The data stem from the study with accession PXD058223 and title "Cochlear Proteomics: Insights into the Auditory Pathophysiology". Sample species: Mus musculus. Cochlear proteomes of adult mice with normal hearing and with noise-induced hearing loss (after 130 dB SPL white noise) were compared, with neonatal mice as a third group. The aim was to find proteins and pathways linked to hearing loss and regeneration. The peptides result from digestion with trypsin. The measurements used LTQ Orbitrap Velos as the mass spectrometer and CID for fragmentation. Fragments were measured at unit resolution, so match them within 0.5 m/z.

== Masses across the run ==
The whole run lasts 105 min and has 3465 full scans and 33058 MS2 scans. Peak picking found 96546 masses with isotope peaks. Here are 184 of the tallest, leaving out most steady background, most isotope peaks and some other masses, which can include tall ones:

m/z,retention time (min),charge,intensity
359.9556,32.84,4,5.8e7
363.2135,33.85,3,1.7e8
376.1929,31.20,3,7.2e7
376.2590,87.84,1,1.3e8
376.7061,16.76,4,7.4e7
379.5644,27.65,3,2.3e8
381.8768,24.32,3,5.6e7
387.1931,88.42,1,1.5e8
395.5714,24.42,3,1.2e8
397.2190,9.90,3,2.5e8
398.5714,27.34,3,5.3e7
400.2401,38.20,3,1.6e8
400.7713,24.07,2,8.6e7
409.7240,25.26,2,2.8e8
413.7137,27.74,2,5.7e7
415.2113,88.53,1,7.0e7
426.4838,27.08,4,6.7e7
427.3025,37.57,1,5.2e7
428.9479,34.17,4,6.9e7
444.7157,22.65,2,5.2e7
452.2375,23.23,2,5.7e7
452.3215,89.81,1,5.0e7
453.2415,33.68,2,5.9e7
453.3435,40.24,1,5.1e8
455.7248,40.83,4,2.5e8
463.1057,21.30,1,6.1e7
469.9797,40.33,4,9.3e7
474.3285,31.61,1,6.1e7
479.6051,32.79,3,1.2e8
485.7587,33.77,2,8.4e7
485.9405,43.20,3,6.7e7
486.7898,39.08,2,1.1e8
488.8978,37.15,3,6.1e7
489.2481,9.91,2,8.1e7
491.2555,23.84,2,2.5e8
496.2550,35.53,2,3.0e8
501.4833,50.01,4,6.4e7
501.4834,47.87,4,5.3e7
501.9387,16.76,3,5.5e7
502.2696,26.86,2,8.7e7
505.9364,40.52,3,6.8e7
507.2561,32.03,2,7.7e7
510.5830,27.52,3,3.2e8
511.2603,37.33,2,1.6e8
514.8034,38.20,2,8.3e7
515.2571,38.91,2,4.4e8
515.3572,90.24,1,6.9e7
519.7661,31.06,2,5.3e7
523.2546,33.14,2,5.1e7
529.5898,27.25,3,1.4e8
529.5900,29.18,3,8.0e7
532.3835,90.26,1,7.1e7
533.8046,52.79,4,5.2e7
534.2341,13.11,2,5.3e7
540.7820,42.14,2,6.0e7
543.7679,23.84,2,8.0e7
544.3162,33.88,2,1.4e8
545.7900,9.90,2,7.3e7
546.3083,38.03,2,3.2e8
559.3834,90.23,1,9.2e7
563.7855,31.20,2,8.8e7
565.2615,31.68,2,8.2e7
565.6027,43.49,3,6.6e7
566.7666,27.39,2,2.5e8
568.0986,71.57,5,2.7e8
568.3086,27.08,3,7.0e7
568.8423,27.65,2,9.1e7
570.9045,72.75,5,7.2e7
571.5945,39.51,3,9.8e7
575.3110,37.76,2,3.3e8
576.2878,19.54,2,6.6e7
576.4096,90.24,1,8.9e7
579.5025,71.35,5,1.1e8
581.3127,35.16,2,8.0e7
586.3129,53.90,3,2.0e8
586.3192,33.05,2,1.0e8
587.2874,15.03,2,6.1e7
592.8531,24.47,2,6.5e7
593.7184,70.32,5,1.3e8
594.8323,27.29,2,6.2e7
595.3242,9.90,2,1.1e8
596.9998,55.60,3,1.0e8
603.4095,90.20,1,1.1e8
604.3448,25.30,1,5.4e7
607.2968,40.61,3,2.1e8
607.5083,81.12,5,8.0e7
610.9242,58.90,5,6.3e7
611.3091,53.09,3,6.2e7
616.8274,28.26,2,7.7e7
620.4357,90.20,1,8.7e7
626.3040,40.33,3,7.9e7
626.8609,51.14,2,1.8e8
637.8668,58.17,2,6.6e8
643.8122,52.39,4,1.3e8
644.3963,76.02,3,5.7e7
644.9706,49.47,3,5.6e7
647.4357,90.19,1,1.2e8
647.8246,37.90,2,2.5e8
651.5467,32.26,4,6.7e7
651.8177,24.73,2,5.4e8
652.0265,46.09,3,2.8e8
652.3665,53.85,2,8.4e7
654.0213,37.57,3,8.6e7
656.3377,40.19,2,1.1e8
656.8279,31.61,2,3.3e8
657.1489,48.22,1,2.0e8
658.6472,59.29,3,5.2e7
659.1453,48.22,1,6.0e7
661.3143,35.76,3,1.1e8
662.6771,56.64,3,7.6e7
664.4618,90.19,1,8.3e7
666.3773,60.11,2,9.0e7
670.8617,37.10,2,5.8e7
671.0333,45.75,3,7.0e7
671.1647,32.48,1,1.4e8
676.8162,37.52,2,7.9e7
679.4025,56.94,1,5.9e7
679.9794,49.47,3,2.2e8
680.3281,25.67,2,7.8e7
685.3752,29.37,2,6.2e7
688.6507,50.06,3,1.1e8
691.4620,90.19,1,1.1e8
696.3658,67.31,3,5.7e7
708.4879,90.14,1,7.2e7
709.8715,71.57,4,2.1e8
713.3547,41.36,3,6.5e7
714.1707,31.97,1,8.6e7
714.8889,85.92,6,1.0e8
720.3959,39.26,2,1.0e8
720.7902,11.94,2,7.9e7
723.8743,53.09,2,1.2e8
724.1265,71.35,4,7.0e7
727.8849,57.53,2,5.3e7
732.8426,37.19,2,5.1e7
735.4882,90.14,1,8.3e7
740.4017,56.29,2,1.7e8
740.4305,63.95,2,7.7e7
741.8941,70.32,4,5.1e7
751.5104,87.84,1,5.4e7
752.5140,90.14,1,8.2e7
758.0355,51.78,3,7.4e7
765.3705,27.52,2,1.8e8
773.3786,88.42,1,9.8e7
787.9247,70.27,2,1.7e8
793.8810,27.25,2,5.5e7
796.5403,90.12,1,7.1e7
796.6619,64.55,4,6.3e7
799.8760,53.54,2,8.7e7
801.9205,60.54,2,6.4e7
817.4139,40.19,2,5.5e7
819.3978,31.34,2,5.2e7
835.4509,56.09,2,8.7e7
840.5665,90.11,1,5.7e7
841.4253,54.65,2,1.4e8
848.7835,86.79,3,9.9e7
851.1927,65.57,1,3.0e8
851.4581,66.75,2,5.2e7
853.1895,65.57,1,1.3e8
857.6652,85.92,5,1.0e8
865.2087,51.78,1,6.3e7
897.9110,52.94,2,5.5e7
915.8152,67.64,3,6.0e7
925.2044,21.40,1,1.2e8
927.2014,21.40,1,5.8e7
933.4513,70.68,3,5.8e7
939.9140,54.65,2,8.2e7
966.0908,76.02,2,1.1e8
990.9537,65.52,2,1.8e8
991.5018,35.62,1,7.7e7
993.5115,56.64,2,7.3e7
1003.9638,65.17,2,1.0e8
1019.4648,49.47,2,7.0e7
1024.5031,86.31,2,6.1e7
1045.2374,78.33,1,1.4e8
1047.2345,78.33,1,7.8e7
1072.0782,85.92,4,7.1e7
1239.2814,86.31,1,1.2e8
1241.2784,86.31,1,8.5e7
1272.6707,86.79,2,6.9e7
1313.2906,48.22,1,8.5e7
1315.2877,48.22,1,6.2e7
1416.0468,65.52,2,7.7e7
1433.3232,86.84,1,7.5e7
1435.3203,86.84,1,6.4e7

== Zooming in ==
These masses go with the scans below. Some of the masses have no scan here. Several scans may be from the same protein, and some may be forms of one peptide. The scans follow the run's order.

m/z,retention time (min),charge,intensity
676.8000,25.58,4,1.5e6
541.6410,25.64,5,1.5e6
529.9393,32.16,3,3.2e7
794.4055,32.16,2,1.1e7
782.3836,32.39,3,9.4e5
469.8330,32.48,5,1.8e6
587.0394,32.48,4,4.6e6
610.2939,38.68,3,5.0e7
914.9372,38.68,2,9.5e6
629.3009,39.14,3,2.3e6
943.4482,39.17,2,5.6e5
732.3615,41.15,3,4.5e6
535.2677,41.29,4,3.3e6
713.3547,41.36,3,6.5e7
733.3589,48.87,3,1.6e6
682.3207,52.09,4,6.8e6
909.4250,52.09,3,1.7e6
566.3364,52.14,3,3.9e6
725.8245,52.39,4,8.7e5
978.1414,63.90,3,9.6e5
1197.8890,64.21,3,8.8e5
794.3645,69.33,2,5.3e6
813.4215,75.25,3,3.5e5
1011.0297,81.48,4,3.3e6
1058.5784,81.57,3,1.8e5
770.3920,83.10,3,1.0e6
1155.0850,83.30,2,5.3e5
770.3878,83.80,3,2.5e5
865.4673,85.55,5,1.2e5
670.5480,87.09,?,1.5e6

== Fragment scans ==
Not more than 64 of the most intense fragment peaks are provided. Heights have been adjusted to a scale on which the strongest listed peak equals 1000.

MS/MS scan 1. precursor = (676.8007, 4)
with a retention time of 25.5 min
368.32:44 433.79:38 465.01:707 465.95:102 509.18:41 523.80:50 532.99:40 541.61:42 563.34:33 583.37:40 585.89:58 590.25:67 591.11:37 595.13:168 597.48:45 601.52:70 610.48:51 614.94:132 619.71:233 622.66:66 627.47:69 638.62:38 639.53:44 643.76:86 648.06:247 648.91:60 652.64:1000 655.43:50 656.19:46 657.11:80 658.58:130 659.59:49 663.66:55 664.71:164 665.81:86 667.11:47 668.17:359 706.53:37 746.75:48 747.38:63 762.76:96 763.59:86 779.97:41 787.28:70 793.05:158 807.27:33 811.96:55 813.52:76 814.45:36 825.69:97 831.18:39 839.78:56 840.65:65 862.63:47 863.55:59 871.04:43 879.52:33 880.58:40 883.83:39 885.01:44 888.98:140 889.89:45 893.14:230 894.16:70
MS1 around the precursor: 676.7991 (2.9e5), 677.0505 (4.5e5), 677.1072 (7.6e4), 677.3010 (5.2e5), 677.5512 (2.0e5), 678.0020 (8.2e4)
Best match: VMHTQC(cam)HSTPDS(ph)AEDVRKLC(cam)PR
Confidence: strong, 85%
Source protein: Alpha-2-HS-glycoprotein (Ahsg, P29699)
Identified fragments: 465.01 -> y7++ | 825.69 -> y20+++ | 368.32 -> b3 | 648.06 -> b11++ | 888.98 -> b15++ | 652.64 -> parent-H3PO4++++

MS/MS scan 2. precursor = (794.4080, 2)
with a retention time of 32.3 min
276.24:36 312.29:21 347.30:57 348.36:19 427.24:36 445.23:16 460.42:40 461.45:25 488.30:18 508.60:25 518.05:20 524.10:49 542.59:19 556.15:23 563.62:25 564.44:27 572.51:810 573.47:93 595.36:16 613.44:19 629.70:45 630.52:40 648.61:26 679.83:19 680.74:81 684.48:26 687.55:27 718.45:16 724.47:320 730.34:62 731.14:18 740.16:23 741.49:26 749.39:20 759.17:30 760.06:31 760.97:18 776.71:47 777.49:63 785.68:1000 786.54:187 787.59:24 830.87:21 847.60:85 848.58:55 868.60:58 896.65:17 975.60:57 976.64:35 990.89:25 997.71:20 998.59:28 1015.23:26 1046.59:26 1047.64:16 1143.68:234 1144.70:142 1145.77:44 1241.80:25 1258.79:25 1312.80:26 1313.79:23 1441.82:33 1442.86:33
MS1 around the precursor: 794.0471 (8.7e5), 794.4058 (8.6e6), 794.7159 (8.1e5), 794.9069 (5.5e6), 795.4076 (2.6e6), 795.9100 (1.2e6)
Best match: EVTDPAKC(cam)NLLAEK
Confidence: very strong, 99%
Source protein: Alpha-2-HS-glycoprotein (Ahsg, P29699)
Identified fragments: 276.24 -> y2 | 347.30 -> y3 | 460.42 -> y4 | 573.47 -> y5 | 687.55 -> y6 | 847.60 -> y7 | 975.60 -> y8 | 1046.59 -> y9 | 1143.68 -> y10 | 572.51 -> y10++ | 1258.79 -> y11 | 680.74 -> y12++ | 613.44 -> b6 | 741.49 -> b7 | 1312.80 -> b12 | 312.29 -> b3-H2O | 427.24 -> b4-H2O | 595.36 -> b6-H2O | 724.47 -> b7-NH3 | 998.59 -> b9-NH3 | 785.68 -> parent-H2O++ | 848.58 -> y7 isotope | 976.64 -> y8 isotope | 1047.64 -> y9 isotope | 1144.70 -> y10 isotope | 1313.79 -> b12 isotope

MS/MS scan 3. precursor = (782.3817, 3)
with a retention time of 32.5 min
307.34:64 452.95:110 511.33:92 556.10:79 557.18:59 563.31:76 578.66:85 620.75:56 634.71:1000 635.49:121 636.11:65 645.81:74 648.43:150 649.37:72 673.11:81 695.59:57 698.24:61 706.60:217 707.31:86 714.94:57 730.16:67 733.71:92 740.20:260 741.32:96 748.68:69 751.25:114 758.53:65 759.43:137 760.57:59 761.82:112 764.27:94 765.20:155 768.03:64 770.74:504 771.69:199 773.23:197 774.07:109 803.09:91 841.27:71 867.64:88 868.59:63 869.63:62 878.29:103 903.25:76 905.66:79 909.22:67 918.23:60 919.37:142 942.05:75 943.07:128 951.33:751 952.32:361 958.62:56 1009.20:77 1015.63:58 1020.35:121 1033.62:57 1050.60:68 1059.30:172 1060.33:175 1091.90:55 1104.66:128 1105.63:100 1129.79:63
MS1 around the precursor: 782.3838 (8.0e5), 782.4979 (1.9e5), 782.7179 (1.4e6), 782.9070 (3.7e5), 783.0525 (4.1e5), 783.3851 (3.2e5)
Against scan 2, this peptide measures about 757.32 Da heavier. Shifted by that mass, divided by the ion's charge: scan 2's y2 to 1033.62 (y8 here), y3 to 1104.66 (y9 here), y10++ to 951.33 (y16++ here), y12++ to 1059.30 (y18++ here).
Best match: EVTDPAKC(cam)NLLAEKQHGFC(cam)K
Confidence: very strong, 99%
Source protein: Alpha-2-HS-glycoprotein (Ahsg, P29699)
Identified fragments: 511.33 -> y4 | 648.43 -> y5 | 452.95 -> y7++ | 1033.62 -> y8 | 1104.66 -> y9 | 803.09 -> y13++ | 578.66 -> y14+++ | 951.33 -> y16++ | 634.71 -> y16+++ | 673.11 -> y17+++ | 1059.30 -> y18++ | 706.60 -> y18+++ | 918.23 -> b16++ | 1020.35 -> b18++ | 758.53 -> y6-H2O | 759.43 -> y6-NH3 | 649.37 -> y5 isotope | 760.57 -> y6-NH3 isotope | 1105.63 -> y9 isotope

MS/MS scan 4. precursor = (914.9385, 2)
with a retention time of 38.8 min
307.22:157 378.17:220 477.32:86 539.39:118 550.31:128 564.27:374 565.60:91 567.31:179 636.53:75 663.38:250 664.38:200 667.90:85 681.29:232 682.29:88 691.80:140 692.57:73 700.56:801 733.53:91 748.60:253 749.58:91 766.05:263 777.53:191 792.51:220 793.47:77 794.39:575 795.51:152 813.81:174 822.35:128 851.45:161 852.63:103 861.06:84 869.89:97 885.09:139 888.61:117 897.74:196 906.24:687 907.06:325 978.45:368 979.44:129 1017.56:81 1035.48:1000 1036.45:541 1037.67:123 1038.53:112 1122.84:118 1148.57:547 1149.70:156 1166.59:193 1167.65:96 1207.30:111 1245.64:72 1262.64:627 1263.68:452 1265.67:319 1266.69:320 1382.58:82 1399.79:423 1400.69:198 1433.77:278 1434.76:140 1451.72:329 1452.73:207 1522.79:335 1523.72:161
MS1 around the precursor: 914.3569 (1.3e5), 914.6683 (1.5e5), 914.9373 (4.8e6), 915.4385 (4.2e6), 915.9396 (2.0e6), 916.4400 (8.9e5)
Best match: ANLMHNLGGEEVSVAC(cam)K
Confidence: very strong, 99%
Source protein: Alpha-2-HS-glycoprotein (Ahsg, P29699)
Identified fragments: 307.22 -> y2 | 378.17 -> y3 | 477.32 -> y4 | 564.27 -> y5 | 663.38 -> y6 | 792.51 -> y7 | 978.45 -> y9 | 1035.48 -> y10 | 1148.57 -> y11 | 1262.64 -> y12 | 1399.79 -> y13 | 700.56 -> y13++ | 766.05 -> y14++ | 822.35 -> y15++ | 567.31 -> b5 | 681.29 -> b6 | 794.39 -> b7 | 851.45 -> b8 | 1166.59 -> b11 | 1265.67 -> b12 | 1451.72 -> b14 | 1522.79 -> b15 | 1245.64 -> y12-NH3 | 550.31 -> b5-NH3 | 777.53 -> b7-NH3 | 1433.77 -> b14-H2O | 539.39 -> a5 | 906.24 -> parent-H2O++ | 682.29 -> b6 isotope | 793.47 -> y7 isotope | 795.51 -> b7 isotope | 852.63 -> b8 isotope | 979.44 -> y9 isotope | 1036.45 -> y10 isotope | 1149.70 -> y11 isotope | 1167.65 -> b11 isotope | 1263.68 -> y12 isotope | 1266.69 -> b12 isotope | 1400.69 -> y13 isotope | 1434.76 -> b14-H2O isotope | 1452.73 -> b14 isotope | 1523.72 -> b15 isotope

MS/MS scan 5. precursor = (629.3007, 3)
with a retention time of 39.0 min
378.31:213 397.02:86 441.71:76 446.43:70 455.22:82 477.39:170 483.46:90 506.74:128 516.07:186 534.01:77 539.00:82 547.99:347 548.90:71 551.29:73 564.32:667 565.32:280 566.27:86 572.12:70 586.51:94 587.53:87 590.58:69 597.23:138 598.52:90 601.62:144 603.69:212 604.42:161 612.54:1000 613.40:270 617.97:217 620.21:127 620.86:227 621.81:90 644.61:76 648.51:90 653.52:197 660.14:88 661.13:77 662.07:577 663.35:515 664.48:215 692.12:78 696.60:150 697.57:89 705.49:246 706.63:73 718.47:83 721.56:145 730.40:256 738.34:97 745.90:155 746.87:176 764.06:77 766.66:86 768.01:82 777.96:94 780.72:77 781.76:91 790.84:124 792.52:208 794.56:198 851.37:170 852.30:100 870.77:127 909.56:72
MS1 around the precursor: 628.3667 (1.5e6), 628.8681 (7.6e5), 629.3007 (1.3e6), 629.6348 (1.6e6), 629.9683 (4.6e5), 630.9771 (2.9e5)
Best match: ANLMH(cam)NLGGEEVSVAC(cam)K
Confidence: weak, 40%
Could also be: (cam)-ANLMHNLGGEEVSVAC(cam)K (very weak, 25%); ANLM(cam)HNLGGEEVSVAC(cam)K (very weak, 5%)
Source protein: Alpha-2-HS-glycoprotein (Ahsg, P29699), if the peptide is right
Identified fragments for the leading candidate: 378.31 -> y3 | 477.39 -> y4 | 564.32 -> y5 | 663.35 -> y6 | 792.52 -> y7 | 794.56 -> y14++ | 738.34 -> b6 | 483.46 -> b9++ | 547.99 -> b10++ | 612.54 -> b11++ | 662.07 -> b12++ | 705.49 -> b13++ | 870.77 -> b16++ | 851.37 -> b7 or y15++ | 565.32 -> y5 isotope | 664.48 -> y6 isotope

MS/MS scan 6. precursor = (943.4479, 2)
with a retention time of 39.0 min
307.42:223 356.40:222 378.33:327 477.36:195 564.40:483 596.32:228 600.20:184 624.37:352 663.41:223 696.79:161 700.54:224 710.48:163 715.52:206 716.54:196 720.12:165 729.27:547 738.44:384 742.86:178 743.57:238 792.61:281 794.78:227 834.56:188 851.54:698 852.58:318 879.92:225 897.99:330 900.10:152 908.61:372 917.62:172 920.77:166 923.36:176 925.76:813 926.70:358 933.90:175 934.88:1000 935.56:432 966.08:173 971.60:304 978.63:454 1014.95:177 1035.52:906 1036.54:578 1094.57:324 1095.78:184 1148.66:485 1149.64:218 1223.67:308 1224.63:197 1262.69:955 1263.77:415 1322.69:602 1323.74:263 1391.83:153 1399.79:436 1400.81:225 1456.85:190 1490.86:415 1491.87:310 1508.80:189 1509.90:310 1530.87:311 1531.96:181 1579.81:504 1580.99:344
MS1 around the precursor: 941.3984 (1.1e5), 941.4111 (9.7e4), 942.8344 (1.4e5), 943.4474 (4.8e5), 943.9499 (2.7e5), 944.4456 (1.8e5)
Against scan 4, this peptide measures about 57.02 Da heavier. Recurring here: that scan's y6, y7, y9, y10, y11, y12, y13 and y13++. Shifted by that mass: scan 4's b5 to 624.37, b6 to 738.44, b7 to 851.54, b8 to 908.61, b11 to 1223.67.
Best match: (cam)-ANLMHNLGGEEVSVAC(cam)K
Confidence: moderate, 75%
Could also be: ANLMH(cam)NLGGEEVSVAC(cam)K (very weak, 5%)
Source protein: Alpha-2-HS-glycoprotein (Ahsg, P29699)
Identified fragments for the leading candidate: 307.42 -> y2 | 378.33 -> y3 | 477.36 -> y4 | 564.40 -> y5 | 663.41 -> y6 | 792.61 -> y7 | 978.63 -> y9 | 1035.52 -> y10 | 1148.66 -> y11 | 1262.69 -> y12 | 1399.79 -> y13 | 700.54 -> y13++ | 1530.87 -> y14 | 356.40 -> b3 | 624.37 -> b5 | 738.44 -> b6 | 851.54 -> b7 | 908.61 -> b8 | 1094.57 -> b10 | 1223.67 -> b11 | 1322.69 -> b12 | 1508.80 -> b14 | 1579.81 -> b15 | 834.56 -> b7-NH3 | 1391.83 -> b13-H2O | 596.32 -> a5 | 710.48 -> a6 | 934.88 -> parent-H2O++ | 852.58 -> b7 isotope | 1036.54 -> y10 isotope | 1149.64 -> y11 isotope | 1224.63 -> b11 isotope | 1263.77 -> y12 isotope | 1323.74 -> b12 isotope | 1400.81 -> y13 isotope | 1531.96 -> y14 isotope | 1580.99 -> b15 isotope

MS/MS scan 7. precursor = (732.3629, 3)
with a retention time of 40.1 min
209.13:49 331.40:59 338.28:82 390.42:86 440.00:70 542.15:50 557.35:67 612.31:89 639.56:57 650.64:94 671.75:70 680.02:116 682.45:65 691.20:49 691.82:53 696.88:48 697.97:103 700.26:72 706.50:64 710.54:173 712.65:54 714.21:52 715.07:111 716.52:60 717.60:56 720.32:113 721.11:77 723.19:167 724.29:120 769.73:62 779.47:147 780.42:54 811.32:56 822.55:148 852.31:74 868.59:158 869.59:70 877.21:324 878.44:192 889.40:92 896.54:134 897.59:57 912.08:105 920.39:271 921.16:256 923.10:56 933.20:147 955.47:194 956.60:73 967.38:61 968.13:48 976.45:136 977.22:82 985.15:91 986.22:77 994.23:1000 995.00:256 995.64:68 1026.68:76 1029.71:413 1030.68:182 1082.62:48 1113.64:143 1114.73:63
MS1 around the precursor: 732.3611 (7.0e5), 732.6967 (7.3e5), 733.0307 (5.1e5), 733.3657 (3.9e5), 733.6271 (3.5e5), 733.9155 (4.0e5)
Best match: HAFSPVASVE(cam)SASGETLHSPK
Confidence: strong, 90%
Source protein: Alpha-2-HS-glycoprotein (Ahsg, P29699)
Identified fragments: 331.40 -> y3 | 682.45 -> y6 | 868.59 -> y8 | 955.47 -> y9 | 1026.68 -> y10 | 1113.64 -> y11 | 557.35 -> y11++ | 650.64 -> y12++ | 877.21 -> y17++ | 920.39 -> y18++ | 994.23 -> y19++ | 1029.71 -> y20++ | 209.13 -> b2 | 639.56 -> b6 | 710.54 -> b7 | 896.54 -> b9 | 1082.62 -> b10 | 933.20 -> b18++ | 976.45 -> b19++ | 985.15 -> y19-H2O++ | 338.28 -> b3-H2O | 869.59 -> y8 isotope | 897.59 -> b9 isotope | 956.60 -> y9 isotope | 1114.73 -> y11 isotope

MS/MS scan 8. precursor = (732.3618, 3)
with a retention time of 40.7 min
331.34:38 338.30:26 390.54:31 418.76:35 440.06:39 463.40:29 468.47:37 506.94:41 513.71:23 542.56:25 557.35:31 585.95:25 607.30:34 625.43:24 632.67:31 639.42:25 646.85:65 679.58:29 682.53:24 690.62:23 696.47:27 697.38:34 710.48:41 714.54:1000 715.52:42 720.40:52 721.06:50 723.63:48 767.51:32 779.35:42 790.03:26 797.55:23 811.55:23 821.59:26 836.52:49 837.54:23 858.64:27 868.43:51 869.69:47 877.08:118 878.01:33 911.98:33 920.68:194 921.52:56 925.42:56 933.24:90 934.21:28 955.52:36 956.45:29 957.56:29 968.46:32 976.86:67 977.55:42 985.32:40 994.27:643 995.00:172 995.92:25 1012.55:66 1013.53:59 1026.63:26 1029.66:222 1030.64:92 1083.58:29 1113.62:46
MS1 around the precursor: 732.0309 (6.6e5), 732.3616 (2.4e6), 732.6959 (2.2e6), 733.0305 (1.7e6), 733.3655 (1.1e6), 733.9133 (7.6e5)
Best match: HAFSPVASVE(cam)SASGETLHSPK
Confidence: weak, 40%
Could also be: HAFSPVASVESASGE(cam)TLHSPK (very weak, 20%); HAFSPVASVESASGETLH(cam)SPK (very weak, 5%)
Source protein: Alpha-2-HS-glycoprotein (Ahsg, P29699), if the peptide is right
Identified fragments for the leading candidate: 331.34 -> y3 | 811.55 -> y7 | 955.52 -> y9 | 1026.63 -> y10 | 1113.62 -> y11 | 557.35 -> y11++ | 877.08 -> y17++ | 920.68 -> y18++ | 994.27 -> y19++ | 1029.66 -> y20++ | 639.42 -> b6 | 710.48 -> b7 | 933.24 -> b18++

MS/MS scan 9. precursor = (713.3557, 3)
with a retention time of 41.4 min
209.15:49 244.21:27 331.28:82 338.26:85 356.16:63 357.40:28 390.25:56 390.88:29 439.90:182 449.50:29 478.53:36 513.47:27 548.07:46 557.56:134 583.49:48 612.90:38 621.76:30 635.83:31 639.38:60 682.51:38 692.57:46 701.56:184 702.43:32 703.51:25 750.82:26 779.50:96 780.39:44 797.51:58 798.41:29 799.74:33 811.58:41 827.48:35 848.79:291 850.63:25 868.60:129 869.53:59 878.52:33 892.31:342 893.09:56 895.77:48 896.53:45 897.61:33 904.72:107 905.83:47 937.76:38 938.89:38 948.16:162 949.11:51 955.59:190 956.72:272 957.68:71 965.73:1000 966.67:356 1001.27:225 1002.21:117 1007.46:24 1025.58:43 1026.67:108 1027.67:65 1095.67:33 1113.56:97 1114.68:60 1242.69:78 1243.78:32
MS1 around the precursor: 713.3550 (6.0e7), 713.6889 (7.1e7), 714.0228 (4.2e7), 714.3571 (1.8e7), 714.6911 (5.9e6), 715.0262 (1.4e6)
Compared with scan 7, the neutral mass is about 57.02 Da lighter. The peaks in common include scan 7's b6, y3, y6, y8, y9, y10, y11 and y11++. Shifted by that mass, divided by the ion's charge: scan 7's b10 to 1025.58, b18++ to 904.72, b19++ to 948.16, y17++ to 848.79, y18++ to 892.31.
Best match: HAFSPVASVESASGETLHSPK
Confidence: very strong, 99%
Source protein: Alpha-2-HS-glycoprotein (Ahsg, P29699)
Identified fragments: 244.21 -> y2 | 331.28 -> y3 | 682.51 -> y6 | 811.58 -> y7 | 868.60 -> y8 | 955.59 -> y9 | 1026.67 -> y10 | 1113.56 -> y11 | 557.56 -> y11++ | 1242.69 -> y12 | 848.79 -> y17++ | 892.31 -> y18++ | 965.73 -> y19++ | 1001.27 -> y20++ | 209.15 -> b2 | 356.16 -> b3 | 639.38 -> b6 | 797.51 -> b8 | 1025.58 -> b10 | 513.47 -> b10++ | 635.83 -> b13++ | 904.72 -> b18++ | 948.16 -> b19++ | 1095.67 -> y11-H2O | 956.72 -> y19-H2O++ | 338.26 -> b3-H2O | 878.52 -> b9-H2O | 439.90 -> b9-H2O++ | 779.50 -> b8-H2O or b16++ | 798.41 -> b8 isotope | 869.53 -> y8 isotope | 1027.67 -> y10 isotope | 1114.68 -> y11 isotope | 1243.78 -> y12 isotope

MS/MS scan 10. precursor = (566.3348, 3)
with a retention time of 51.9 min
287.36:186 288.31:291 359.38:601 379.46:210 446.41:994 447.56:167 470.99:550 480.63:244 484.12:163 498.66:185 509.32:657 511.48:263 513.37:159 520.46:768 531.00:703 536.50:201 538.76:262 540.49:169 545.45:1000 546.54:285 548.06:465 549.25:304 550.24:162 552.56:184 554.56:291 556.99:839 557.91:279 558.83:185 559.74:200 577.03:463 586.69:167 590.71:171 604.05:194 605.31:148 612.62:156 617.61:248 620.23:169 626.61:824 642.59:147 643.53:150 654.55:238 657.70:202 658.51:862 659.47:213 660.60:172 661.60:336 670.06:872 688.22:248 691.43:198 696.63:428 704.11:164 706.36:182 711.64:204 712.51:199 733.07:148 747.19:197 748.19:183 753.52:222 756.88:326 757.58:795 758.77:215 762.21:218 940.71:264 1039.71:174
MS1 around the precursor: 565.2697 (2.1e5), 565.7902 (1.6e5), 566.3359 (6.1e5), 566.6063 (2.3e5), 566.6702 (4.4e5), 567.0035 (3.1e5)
Best match: VIHLPPLIRDPPSSR
Confidence: very weak, 35%
Source protein: Immunoglobulin-like domain-containing receptor 1 (Ildr1, Q8CBR1), if the peptide is right
Identified fragments: 446.41 -> y4 | 658.51 -> y6 | 1039.71 -> b9 | 520.46 -> b9++ | 626.61 -> b11++ | 762.21 -> b14++ | 447.56 -> y4 isotope | 659.47 -> y6 isotope

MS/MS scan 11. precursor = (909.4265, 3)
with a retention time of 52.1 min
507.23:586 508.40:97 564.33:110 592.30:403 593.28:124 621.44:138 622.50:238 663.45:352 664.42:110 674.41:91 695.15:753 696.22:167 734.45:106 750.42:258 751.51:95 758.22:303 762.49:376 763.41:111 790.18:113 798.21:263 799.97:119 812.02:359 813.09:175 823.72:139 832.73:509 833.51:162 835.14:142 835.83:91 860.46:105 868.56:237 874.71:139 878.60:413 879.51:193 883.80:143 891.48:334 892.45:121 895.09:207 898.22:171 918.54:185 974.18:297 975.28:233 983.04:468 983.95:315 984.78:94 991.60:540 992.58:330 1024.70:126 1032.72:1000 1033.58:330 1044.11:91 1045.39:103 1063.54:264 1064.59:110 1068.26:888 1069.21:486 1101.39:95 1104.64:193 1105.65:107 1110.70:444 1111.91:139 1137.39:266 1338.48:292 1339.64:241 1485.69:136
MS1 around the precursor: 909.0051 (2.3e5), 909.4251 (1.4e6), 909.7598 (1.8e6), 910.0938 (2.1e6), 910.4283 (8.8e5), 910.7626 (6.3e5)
Best match: (pyro)-QLTEHAVEGDC(cam)DFHILKQDGQFR
Confidence: very strong, 99%
Source protein: Alpha-2-HS-glycoprotein (Ahsg, P29699)
Identified fragments: 507.23 -> y4 | 622.50 -> y5 | 750.42 -> y6 | 878.60 -> y7 | 991.60 -> y8 | 1104.64 -> y9 | 621.44 -> y10++ | 695.15 -> y11++ | 832.73 -> y13++ | 918.54 -> y15++ | 983.04 -> y16++ | 1032.72 -> y17++ | 1068.26 -> y18++ | 758.22 -> y19+++ | 592.30 -> b5 | 663.45 -> b6 | 762.49 -> b7 | 891.48 -> b8 | 1063.54 -> b10 | 1338.48 -> b12 | 1485.69 -> b13 | 812.02 -> b14++ | 868.56 -> b15++ | 1110.70 -> b19++ | 860.46 -> y7-H2O | 974.18 -> y16-H2O++ | 1044.11 -> b18-H2O++ | 564.33 -> a5 | 734.45 -> a7 or b13-H2O++ | 508.40 -> y4 isotope | 593.28 -> b5 isotope | 664.42 -> b6 isotope | 751.51 -> y6 isotope | 763.41 -> b7 isotope | 879.51 -> y7 isotope | 892.45 -> b8 isotope | 992.58 -> y8 isotope | 1064.59 -> b10 isotope | 1105.65 -> y9 isotope | 1339.64 -> b12 isotope

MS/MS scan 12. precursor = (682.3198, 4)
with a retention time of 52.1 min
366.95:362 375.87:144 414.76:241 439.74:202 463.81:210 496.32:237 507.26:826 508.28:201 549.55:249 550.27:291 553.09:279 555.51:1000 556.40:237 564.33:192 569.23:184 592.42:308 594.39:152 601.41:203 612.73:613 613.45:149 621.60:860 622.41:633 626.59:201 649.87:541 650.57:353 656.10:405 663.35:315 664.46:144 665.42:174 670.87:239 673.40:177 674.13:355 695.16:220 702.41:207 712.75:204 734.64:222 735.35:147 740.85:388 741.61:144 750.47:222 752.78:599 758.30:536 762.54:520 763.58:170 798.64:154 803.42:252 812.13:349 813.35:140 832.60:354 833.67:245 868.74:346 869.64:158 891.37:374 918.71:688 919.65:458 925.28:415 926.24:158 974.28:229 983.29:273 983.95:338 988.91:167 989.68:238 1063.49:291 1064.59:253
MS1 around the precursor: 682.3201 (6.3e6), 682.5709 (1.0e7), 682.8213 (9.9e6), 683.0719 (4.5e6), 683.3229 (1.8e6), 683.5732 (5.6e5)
Same neutral mass as scan 11, in a different charge state and at about the same time. The peaks in common include scan 11's y4, y6, y10++, y11++, y13++, y15++, y16++ and y19+++.
Best match: (pyro)-QLTEHAVEGDC(cam)DFHILKQDGQFR
Confidence: very strong, 99%
Source protein: Alpha-2-HS-glycoprotein (Ahsg, P29699)
Identified fragments: 507.26 -> y4 | 750.47 -> y6 | 375.87 -> y6++ | 553.09 -> y9++ | 621.60 -> y10++ | 695.16 -> y11++ | 463.81 -> y11+++ | 752.78 -> y12++ | 832.60 -> y13++ | 555.51 -> y13+++ | 918.71 -> y15++ | 983.29 -> y16++ | 758.30 -> y19+++ | 592.42 -> b5 | 663.35 -> b6 | 762.54 -> b7 | 891.37 -> b8 | 1063.49 -> b10 | 812.13 -> b14++ | 868.74 -> b15++ | 925.28 -> b16++ | 988.91 -> b17++ | 740.85 -> b19+++ | 612.73 -> b11++ or y15+++ | 508.28 -> y4 isotope | 664.46 -> b6 isotope | 763.58 -> b7 isotope

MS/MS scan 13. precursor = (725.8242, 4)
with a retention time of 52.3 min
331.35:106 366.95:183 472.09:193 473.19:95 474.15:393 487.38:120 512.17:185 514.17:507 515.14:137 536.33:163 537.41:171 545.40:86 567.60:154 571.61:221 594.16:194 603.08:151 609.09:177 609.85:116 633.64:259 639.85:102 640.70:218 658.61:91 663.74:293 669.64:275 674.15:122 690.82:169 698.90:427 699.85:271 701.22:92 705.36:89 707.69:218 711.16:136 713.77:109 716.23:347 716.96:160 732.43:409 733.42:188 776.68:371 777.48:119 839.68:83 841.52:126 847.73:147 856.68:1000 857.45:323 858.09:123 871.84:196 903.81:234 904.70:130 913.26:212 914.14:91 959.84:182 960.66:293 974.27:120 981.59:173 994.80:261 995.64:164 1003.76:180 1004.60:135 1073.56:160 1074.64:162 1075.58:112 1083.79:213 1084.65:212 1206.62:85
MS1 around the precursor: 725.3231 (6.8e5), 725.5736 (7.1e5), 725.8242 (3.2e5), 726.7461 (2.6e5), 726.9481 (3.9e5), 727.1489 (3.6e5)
Best match: VWLHC(cam)ETFIC(cam)DSEKLSC(cam)PVN(deam)C(cam)DK picked at isotope +2
Confidence: weak, 45%
Could also be: VWLHC(cam)ETFIC(cam)DSEKLSC(cam)PVNC(cam)DK picked at isotope +3 (weak, 40%)
Source protein: Beta-tectorin (Tectb, O08524)
Identified fragments for the leading candidate: 776.68 -> y13++ | 856.68 -> y14++ | 913.26 -> y15++ | 536.33 -> b4 | 1073.56 -> b8 | 839.68 -> b13++ | 1003.76 -> b16++ | 1083.79 -> b17++ | 716.23 -> y6-NH3 | 1074.64 -> b17-H2O++ | 537.41 -> b8++ or y4

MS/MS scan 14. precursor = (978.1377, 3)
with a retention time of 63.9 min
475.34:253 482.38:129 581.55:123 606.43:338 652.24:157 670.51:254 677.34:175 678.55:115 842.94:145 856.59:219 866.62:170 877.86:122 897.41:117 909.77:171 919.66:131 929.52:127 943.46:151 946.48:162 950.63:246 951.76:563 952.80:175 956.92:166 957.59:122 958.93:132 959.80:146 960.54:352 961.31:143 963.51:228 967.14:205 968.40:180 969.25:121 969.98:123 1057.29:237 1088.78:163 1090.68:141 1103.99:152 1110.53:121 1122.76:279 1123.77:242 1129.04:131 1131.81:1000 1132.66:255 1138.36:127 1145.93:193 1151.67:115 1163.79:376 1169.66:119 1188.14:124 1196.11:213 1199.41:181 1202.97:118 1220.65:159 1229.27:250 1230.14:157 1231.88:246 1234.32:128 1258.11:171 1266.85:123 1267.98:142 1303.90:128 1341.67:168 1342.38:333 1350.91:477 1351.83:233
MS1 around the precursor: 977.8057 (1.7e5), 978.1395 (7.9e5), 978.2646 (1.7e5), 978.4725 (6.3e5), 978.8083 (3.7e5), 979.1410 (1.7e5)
Best match: EVAVASLPQQDQTLSQGTQC(cam)LAMGWGR picked at isotope +1
Confidence: weak, 45%
Could also be: EVAVASLPQQ(deam)DQTLSQGTQC(cam)LAMGWGR (very weak, 15%); EVAVASLPQ(deam)QDQTLSQGTQC(cam)LAMGWGR (very weak, 15%); EVAVASLPQQDQTLSQGTQ(deam)C(cam)LAMGWGR (very weak, 5%)
Source protein: Myeloblastin (Prtn3, Q61096), if the peptide is right
Identified fragments for the leading candidate: 475.34 -> y4 | 606.43 -> y5 | 677.34 -> y6 | 950.63 -> y8 | 897.41 -> y16++ | 1131.81 -> y20++ | 1188.14 -> y21++ | 1231.88 -> y22++ | 670.51 -> b7 | 1266.85 -> b12 | 1163.79 -> b22++ | 1229.27 -> b23++ | 1350.91 -> b25++

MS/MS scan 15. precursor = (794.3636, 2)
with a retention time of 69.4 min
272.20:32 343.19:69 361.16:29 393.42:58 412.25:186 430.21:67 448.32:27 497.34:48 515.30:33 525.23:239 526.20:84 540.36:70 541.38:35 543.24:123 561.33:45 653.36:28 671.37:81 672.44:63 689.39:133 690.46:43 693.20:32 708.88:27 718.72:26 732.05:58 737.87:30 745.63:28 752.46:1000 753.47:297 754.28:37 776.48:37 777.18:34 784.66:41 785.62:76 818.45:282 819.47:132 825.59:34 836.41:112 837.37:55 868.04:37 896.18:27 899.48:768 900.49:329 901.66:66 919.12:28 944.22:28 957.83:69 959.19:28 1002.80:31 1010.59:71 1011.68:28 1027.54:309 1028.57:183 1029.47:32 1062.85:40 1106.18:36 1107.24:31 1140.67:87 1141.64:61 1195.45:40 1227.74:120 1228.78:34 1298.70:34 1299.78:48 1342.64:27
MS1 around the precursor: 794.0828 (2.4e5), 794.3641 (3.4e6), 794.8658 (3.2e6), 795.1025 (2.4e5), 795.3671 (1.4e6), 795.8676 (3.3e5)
Best match: EC(cam)ASLQFPDFFAR
Confidence: very strong, 99%
Source protein: Myeloblastin (Prtn3, Q61096)
Identified fragments: 393.42 -> y3 | 540.36 -> y4 | 752.46 -> y6 | 899.48 -> y7 | 1027.54 -> y8 | 1140.67 -> y9 | 1227.74 -> y10 | 1298.70 -> y11 | 361.16 -> b3 | 448.32 -> b4 | 561.33 -> b5 | 689.39 -> b6 | 836.41 -> b7 | 1195.45 -> b10 | 1342.64 -> b11 | 1010.59 -> y8-NH3 | 272.20 -> b2-H2O | 343.19 -> b3-H2O | 430.21 -> b4-H2O | 543.24 -> b5-H2O | 671.37 -> b6-H2O | 818.45 -> b7-H2O | 785.62 -> parent-H2O++ | 690.46 -> b6 isotope | 753.47 -> y6 isotope | 819.47 -> b7-H2O isotope | 837.37 -> b7 isotope | 900.49 -> y7 isotope | 1011.68 -> y8-NH3 isotope | 1028.57 -> y8 isotope | 1141.64 -> y9 isotope | 1228.78 -> y10 isotope

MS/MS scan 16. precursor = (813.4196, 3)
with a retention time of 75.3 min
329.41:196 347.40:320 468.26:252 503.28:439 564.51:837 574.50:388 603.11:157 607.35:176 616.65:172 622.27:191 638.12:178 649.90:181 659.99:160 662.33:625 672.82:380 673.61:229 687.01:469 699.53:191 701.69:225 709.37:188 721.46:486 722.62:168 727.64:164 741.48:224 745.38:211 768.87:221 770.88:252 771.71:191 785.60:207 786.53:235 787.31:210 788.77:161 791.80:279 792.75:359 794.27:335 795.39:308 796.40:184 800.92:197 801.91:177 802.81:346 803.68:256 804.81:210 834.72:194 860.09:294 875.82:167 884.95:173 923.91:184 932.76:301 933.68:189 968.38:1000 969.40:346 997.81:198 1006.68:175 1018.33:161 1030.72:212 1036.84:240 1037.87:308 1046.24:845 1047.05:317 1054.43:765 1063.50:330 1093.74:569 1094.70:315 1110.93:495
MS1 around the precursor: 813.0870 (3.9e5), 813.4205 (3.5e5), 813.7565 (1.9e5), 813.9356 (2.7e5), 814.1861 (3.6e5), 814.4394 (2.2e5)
Best match: KEAPFVLETSEIGSDLFAGVEAK picked at isotope +1
Confidence: very strong, 99%
Source protein: Beta-tectorin (Tectb, O08524)
Identified fragments: 347.40 -> y3 | 503.28 -> y5 | 574.50 -> y6 | 721.46 -> y7 | 834.72 -> y8 | 1036.84 -> y10 | 1093.74 -> y11 | 1006.68 -> y19++ | 329.41 -> b3 | 785.60 -> b7 | 616.65 -> b11++ | 701.69 -> b13++ | 745.38 -> b14++ | 802.81 -> b15++ | 932.76 -> b17++ | 968.38 -> b18++ | 1046.24 -> b20++ | 1110.93 -> b21++ | 672.82 -> b12++ or b6 | 997.81 -> y19-H2O++ or b9-H2O | 722.62 -> y7 isotope | 1094.70 -> y11 isotope

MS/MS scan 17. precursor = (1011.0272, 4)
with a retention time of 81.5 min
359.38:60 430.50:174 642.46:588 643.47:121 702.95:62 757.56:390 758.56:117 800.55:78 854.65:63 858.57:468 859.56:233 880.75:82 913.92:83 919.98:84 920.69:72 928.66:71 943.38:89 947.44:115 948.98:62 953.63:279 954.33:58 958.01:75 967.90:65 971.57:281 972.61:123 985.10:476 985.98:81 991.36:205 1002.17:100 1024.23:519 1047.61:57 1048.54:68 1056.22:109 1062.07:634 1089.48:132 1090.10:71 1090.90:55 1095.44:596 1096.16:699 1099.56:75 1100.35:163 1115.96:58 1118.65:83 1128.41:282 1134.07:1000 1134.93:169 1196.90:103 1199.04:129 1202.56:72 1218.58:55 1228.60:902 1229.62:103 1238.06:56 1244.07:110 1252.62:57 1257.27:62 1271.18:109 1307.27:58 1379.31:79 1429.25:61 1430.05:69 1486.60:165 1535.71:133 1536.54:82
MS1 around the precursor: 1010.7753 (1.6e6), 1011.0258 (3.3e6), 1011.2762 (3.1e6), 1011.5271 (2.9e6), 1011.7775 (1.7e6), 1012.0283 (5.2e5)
Best match: VLTPTQVMNRPSSISWDGLDPGKLYTLVLTDPDAPSR picked at isotope +1
Confidence: weak, 40%
Could also be: VLTPTQVMN(deam)RPSSISWDGLDPGKLYTLVLTDPDAPSR (very weak, 20%); VLTPTQ(deam)VMNRPSSISWDGLDPGKLYTLVLTDPDAPSR (very weak, 20%)
Source protein: Phosphatidylethanolamine-binding protein 1 (Pebp1, P70296), if the peptide is right
Identified fragments for the leading candidate: 359.38 -> y3 | 430.50 -> y4 | 642.46 -> y6 | 757.56 -> y7 | 858.57 -> y8 | 971.57 -> y9 | 1238.06 -> b11 | 1099.56 -> b20++ | 1429.25 -> b26++ | 1535.71 -> b28++ | 1024.23 -> b28+++ | 1134.07 -> b31+++ | 953.63 -> y9-H2O or b26+++ | 643.47 -> y6 isotope | 758.56 -> y7 isotope | 859.56 -> y8 isotope | 972.61 -> y9 isotope

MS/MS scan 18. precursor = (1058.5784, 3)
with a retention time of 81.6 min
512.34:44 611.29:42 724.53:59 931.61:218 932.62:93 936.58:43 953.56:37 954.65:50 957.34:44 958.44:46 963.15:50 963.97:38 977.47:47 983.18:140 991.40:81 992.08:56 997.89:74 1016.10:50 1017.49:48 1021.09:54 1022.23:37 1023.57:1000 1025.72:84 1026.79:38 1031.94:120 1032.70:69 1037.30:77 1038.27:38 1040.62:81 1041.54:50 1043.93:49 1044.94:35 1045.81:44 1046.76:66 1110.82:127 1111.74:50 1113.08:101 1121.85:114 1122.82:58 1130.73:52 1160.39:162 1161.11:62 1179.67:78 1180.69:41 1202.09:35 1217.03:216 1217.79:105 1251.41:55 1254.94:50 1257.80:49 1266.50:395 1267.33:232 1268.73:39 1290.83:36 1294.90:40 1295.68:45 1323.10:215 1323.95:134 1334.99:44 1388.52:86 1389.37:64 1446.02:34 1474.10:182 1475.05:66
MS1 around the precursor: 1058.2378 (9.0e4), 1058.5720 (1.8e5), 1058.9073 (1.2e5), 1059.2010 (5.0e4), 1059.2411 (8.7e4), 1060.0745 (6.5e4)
Best match: LFHAQGSAVLGQQAPAFPFPRVAVGAALHSK picked at isotope +1
Confidence: very weak, 20%
Could also be: ELVNWLIRNGHIATRAQAIAIGQAMVDGR (very weak, 15%)
Source protein: Protein transport protein Sec31B (Sec31b, Q3TZ89), if the peptide is right
Identified fragments for the leading candidate: 1046.76 -> y20++ | 1217.03 -> y24++ | 1388.52 -> y28++ | 1160.39 -> b22++

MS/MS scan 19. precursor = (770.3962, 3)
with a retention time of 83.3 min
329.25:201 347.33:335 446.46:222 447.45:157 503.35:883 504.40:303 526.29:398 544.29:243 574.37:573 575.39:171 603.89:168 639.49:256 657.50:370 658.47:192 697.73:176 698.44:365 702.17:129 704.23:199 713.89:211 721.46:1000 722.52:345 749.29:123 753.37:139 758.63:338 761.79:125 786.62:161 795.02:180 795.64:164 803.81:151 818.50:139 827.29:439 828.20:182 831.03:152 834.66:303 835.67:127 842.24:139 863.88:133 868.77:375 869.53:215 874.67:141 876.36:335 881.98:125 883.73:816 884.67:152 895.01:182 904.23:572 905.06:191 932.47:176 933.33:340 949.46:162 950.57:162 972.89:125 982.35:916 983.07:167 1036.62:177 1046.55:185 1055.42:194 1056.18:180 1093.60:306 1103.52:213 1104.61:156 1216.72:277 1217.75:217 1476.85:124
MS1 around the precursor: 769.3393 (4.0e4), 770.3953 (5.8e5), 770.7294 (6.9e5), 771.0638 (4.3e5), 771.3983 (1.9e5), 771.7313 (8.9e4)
Best match: EAPFVLETSEIGSDLFAGVEAK
Confidence: strong, 90%
Source protein: Beta-tectorin (Tectb, O08524)
Identified fragments: 347.33 -> y3 | 446.46 -> y4 | 503.35 -> y5 | 574.37 -> y6 | 721.46 -> y7 | 834.66 -> y8 | 949.46 -> y9 | 1036.62 -> y10 | 1093.60 -> y11 | 603.89 -> y12++ | 827.29 -> y16++ | 883.73 -> y17++ | 933.33 -> y18++ | 1055.42 -> y20++ | 544.29 -> b5 | 657.50 -> b6 | 1103.52 -> b10 | 1216.72 -> b11 | 795.02 -> b15++ | 868.77 -> b16++ | 904.23 -> b17++ | 982.35 -> b19++ | 1046.55 -> b20++ | 874.67 -> y17-H2O++ | 639.49 -> b6-H2O | 895.01 -> b17-H2O++ | 329.25 -> y3-H2O or b6++ | 932.47 -> b18++ or y9-NH3 | 504.40 -> y5 isotope | 575.39 -> y6 isotope | 658.47 -> b6 isotope | 722.52 -> y7 isotope | 835.67 -> y8 isotope | 1104.61 -> b10 isotope | 1217.75 -> b11 isotope

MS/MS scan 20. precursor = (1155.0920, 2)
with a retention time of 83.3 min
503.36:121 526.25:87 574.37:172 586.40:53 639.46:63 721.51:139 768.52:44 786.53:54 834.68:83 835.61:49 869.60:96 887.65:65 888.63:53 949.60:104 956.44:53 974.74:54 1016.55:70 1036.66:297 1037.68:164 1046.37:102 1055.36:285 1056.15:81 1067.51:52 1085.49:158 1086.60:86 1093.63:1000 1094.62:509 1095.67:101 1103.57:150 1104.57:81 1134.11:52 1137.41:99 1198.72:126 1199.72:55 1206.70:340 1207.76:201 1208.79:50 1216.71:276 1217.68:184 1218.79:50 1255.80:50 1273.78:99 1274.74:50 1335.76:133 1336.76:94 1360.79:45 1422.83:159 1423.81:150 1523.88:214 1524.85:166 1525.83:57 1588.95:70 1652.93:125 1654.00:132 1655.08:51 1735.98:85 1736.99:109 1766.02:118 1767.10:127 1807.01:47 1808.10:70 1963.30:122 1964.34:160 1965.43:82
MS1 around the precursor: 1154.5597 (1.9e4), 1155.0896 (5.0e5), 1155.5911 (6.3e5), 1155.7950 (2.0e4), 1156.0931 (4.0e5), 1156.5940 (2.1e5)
Same neutral mass as scan 19, in a different charge state and at about the same time. Shared peaks include scan 19's y5, y6, y7, y8, y9, y10, y11 and y20++.
Best match: EAPFVLETSEIGSDLFAGVEAK
Confidence: strong, 90%
Source protein: Beta-tectorin (Tectb, O08524)
Identified fragments: 503.36 -> y5 | 574.37 -> y6 | 721.51 -> y7 | 834.68 -> y8 | 949.60 -> y9 | 1036.66 -> y10 | 1093.63 -> y11 | 1206.70 -> y12 | 1335.76 -> y13 | 1422.83 -> y14 | 1523.88 -> y15 | 1652.93 -> y16 | 1766.02 -> y17 | 1055.36 -> y20++ | 786.53 -> b7 | 887.65 -> b8 | 974.74 -> b9 | 1103.57 -> b10 | 1216.71 -> b11 | 1273.78 -> b12 | 1360.79 -> b13 | 1588.95 -> b15 | 1735.98 -> b16 | 1807.01 -> b17 | 1046.37 -> y20-H2O++ | 526.25 -> b5-H2O | 639.46 -> b6-H2O | 768.52 -> b7-H2O | 869.60 -> b8-H2O | 956.44 -> b9-H2O | 1085.49 -> b10-H2O | 1198.72 -> b11-H2O | 1255.80 -> b12-H2O | 835.61 -> y8 isotope | 1037.68 -> y10 isotope | 1086.60 -> b10-H2O isotope | 1094.62 -> y11 isotope | 1104.57 -> b10 isotope | 1207.76 -> y12 isotope | 1217.68 -> b11 isotope | 1274.74 -> b12 isotope | 1336.76 -> y13 isotope | 1423.81 -> y14 isotope | 1524.85 -> y15 isotope | 1654.00 -> y16 isotope | 1736.99 -> b16 isotope | 1767.10 -> y17 isotope

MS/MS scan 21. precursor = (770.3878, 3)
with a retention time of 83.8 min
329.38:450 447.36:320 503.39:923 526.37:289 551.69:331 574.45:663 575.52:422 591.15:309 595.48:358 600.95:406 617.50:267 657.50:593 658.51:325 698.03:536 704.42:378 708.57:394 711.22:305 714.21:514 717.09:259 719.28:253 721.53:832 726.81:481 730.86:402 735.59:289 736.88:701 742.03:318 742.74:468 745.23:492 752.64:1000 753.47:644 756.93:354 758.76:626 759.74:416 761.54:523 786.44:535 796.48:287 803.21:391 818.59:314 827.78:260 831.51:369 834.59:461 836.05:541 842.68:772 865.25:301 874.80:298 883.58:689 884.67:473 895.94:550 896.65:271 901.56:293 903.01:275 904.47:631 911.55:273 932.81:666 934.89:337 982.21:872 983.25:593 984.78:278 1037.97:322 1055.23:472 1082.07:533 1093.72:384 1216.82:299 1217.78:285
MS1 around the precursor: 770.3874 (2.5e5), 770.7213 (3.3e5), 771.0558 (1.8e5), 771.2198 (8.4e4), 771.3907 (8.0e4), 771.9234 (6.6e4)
Same precursor as scan 19. Recurring here: scan 19's b19++, y5, y6, y7, y8, y11, y17++ and y20++.
Best match: EAPFVLETSEIGSDLFAGVEAK
Confidence: strong, 90%
Source protein: Beta-tectorin (Tectb, O08524)
Identified fragments: 503.39 -> y5 | 574.45 -> y6 | 721.53 -> y7 | 834.59 -> y8 | 1093.72 -> y11 | 883.58 -> y17++ | 1055.23 -> y20++ | 657.50 -> b6 | 786.44 -> b7 | 1216.82 -> b11 | 932.81 -> b18++ | 982.21 -> b19++ | 1082.07 -> b21++ | 526.37 -> b5-H2O | 658.51 -> b6 isotope | 1217.78 -> b11 isotope

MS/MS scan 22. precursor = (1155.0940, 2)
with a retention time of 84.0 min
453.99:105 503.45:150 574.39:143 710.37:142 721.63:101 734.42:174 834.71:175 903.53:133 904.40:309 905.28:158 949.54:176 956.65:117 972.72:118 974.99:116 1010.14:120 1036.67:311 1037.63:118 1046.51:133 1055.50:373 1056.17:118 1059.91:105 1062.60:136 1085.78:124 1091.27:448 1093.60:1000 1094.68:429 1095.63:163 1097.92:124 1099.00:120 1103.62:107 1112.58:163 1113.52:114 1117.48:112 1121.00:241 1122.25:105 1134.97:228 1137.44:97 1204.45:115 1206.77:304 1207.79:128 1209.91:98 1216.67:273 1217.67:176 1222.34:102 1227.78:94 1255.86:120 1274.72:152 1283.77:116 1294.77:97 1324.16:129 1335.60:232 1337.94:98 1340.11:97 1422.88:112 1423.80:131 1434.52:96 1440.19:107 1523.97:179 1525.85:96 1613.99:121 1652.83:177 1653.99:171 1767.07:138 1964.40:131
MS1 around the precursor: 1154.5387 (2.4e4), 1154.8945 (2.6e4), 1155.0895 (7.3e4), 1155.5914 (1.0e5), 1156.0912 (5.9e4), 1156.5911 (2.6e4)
The same precursor as scan 20. The peaks in common include scan 20's y10, y11, y12, y13, y14, y15, y16 and y20++.
Best match: EAPFVLETSEIGSDLFAGVEAK
Confidence: strong, 90%
Source protein: Beta-tectorin (Tectb, O08524)
Identified fragments: 503.45 -> y5 | 574.39 -> y6 | 721.63 -> y7 | 834.71 -> y8 | 949.54 -> y9 | 1036.67 -> y10 | 1093.60 -> y11 | 1206.77 -> y12 | 1335.60 -> y13 | 1422.88 -> y14 | 1523.97 -> y15 | 1652.83 -> y16 | 1055.50 -> y20++ | 1103.62 -> b10 | 1216.67 -> b11 | 956.65 -> b9-H2O | 1085.78 -> b10-H2O | 1037.63 -> y10 isotope | 1094.68 -> y11 isotope | 1207.79 -> y12 isotope | 1217.67 -> b11 isotope | 1653.99 -> y16 isotope

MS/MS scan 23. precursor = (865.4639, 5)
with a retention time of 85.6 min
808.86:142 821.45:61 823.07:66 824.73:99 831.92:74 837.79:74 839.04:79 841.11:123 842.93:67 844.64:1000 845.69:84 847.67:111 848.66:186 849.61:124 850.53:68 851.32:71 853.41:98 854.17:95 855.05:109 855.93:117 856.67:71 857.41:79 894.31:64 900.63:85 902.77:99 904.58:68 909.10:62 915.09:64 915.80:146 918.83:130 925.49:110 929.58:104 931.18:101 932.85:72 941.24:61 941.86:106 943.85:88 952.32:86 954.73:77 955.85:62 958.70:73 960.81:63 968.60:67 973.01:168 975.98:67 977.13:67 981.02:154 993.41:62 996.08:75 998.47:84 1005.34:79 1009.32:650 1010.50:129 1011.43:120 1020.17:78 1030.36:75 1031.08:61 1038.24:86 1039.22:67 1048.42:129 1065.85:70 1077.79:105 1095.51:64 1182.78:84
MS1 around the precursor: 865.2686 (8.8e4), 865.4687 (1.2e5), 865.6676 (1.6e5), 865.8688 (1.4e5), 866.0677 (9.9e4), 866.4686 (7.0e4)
Best match: none found

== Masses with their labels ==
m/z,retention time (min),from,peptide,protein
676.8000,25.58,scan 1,VMHTQC(cam)HSTPDS(ph)AEDVRKLC(cam)PR,Ahsg
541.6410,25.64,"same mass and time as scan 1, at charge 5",VMHTQC(cam)HSTPDS(ph)AEDVRKLC(cam)PR,Ahsg
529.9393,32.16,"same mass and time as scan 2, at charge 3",EVTDPAKC(cam)NLLAEK,Ahsg
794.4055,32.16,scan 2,EVTDPAKC(cam)NLLAEK,Ahsg
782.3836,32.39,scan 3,EVTDPAKC(cam)NLLAEKQHGFC(cam)K,Ahsg
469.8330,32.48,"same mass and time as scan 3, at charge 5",EVTDPAKC(cam)NLLAEKQHGFC(cam)K,Ahsg
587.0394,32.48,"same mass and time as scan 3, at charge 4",EVTDPAKC(cam)NLLAEKQHGFC(cam)K,Ahsg
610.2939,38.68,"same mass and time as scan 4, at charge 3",ANLMHNLGGEEVSVAC(cam)K,Ahsg
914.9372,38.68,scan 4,ANLMHNLGGEEVSVAC(cam)K,Ahsg
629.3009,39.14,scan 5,ANLMH(cam)NLGGEEVSVAC(cam)K (only a guess),"Ahsg, if the peptide is right"
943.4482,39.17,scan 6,(cam)-ANLMHNLGGEEVSVAC(cam)K (site uncertain),Ahsg
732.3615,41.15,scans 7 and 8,HAFSPVASVE(cam)SASGETLHSPK,Ahsg
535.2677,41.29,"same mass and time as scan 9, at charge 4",HAFSPVASVESASGETLHSPK,Ahsg
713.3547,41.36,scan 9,HAFSPVASVESASGETLHSPK,Ahsg
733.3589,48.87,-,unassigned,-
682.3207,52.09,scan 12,(pyro)-QLTEHAVEGDC(cam)DFHILKQDGQFR,Ahsg
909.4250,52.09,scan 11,(pyro)-QLTEHAVEGDC(cam)DFHILKQDGQFR,Ahsg
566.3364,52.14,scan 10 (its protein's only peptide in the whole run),VIHLPPLIRDPPSSR (only a guess),"Ildr1, if the peptide is right (rests on one peptide)"
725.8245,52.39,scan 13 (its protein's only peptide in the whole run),VWLHC(cam)ETFIC(cam)DSEKLSC(cam)PVN(deam)C(cam)DK picked at isotope +2 (uncertain),Tectb (rests on one peptide)
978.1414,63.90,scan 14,EVAVASLPQQDQTLSQGTQC(cam)LAMGWGR picked at isotope +1 (only a guess),"Prtn3, if the peptide is right"
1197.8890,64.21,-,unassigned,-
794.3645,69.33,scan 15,EC(cam)ASLQFPDFFAR,Prtn3
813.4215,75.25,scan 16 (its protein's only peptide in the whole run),KEAPFVLETSEIGSDLFAGVEAK picked at isotope +1,Tectb (rests on one peptide)
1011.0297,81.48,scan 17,VLTPTQVMNRPSSISWDGLDPGKLYTLVLTDPDAPSR picked at isotope +1 (only a guess),"Pebp1, if the peptide is right"
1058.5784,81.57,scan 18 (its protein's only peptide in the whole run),LFHAQGSAVLGQQAPAFPFPRVAVGAALHSK picked at isotope +1 (only a guess),"Sec31b, if the peptide is right (rests on one peptide)"
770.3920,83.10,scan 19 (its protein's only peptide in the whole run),EAPFVLETSEIGSDLFAGVEAK,Tectb (rests on one peptide)
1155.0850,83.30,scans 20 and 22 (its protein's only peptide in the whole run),EAPFVLETSEIGSDLFAGVEAK,Tectb (rests on one peptide)
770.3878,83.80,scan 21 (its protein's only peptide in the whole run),EAPFVLETSEIGSDLFAGVEAK,Tectb (rests on one peptide)
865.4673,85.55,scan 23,unassigned,-
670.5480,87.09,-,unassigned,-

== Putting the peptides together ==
- Scans 1, 2, 3, 4, 6, 7, 9, 11 and 12: 6 peptides of Alpha-2-HS-glycoprotein (Ahsg, P29699). These scans cover residues 104-148, 212-248 and 302-322 of its 345 residues. Scans 5 and 8 may belong here too.
- Scans 13, 16, 19, 20, 21 and 22: 3 peptides of Beta-tectorin (Tectb, O08524). These scans cover residues 169-191 and 260-282 of its 329 residues.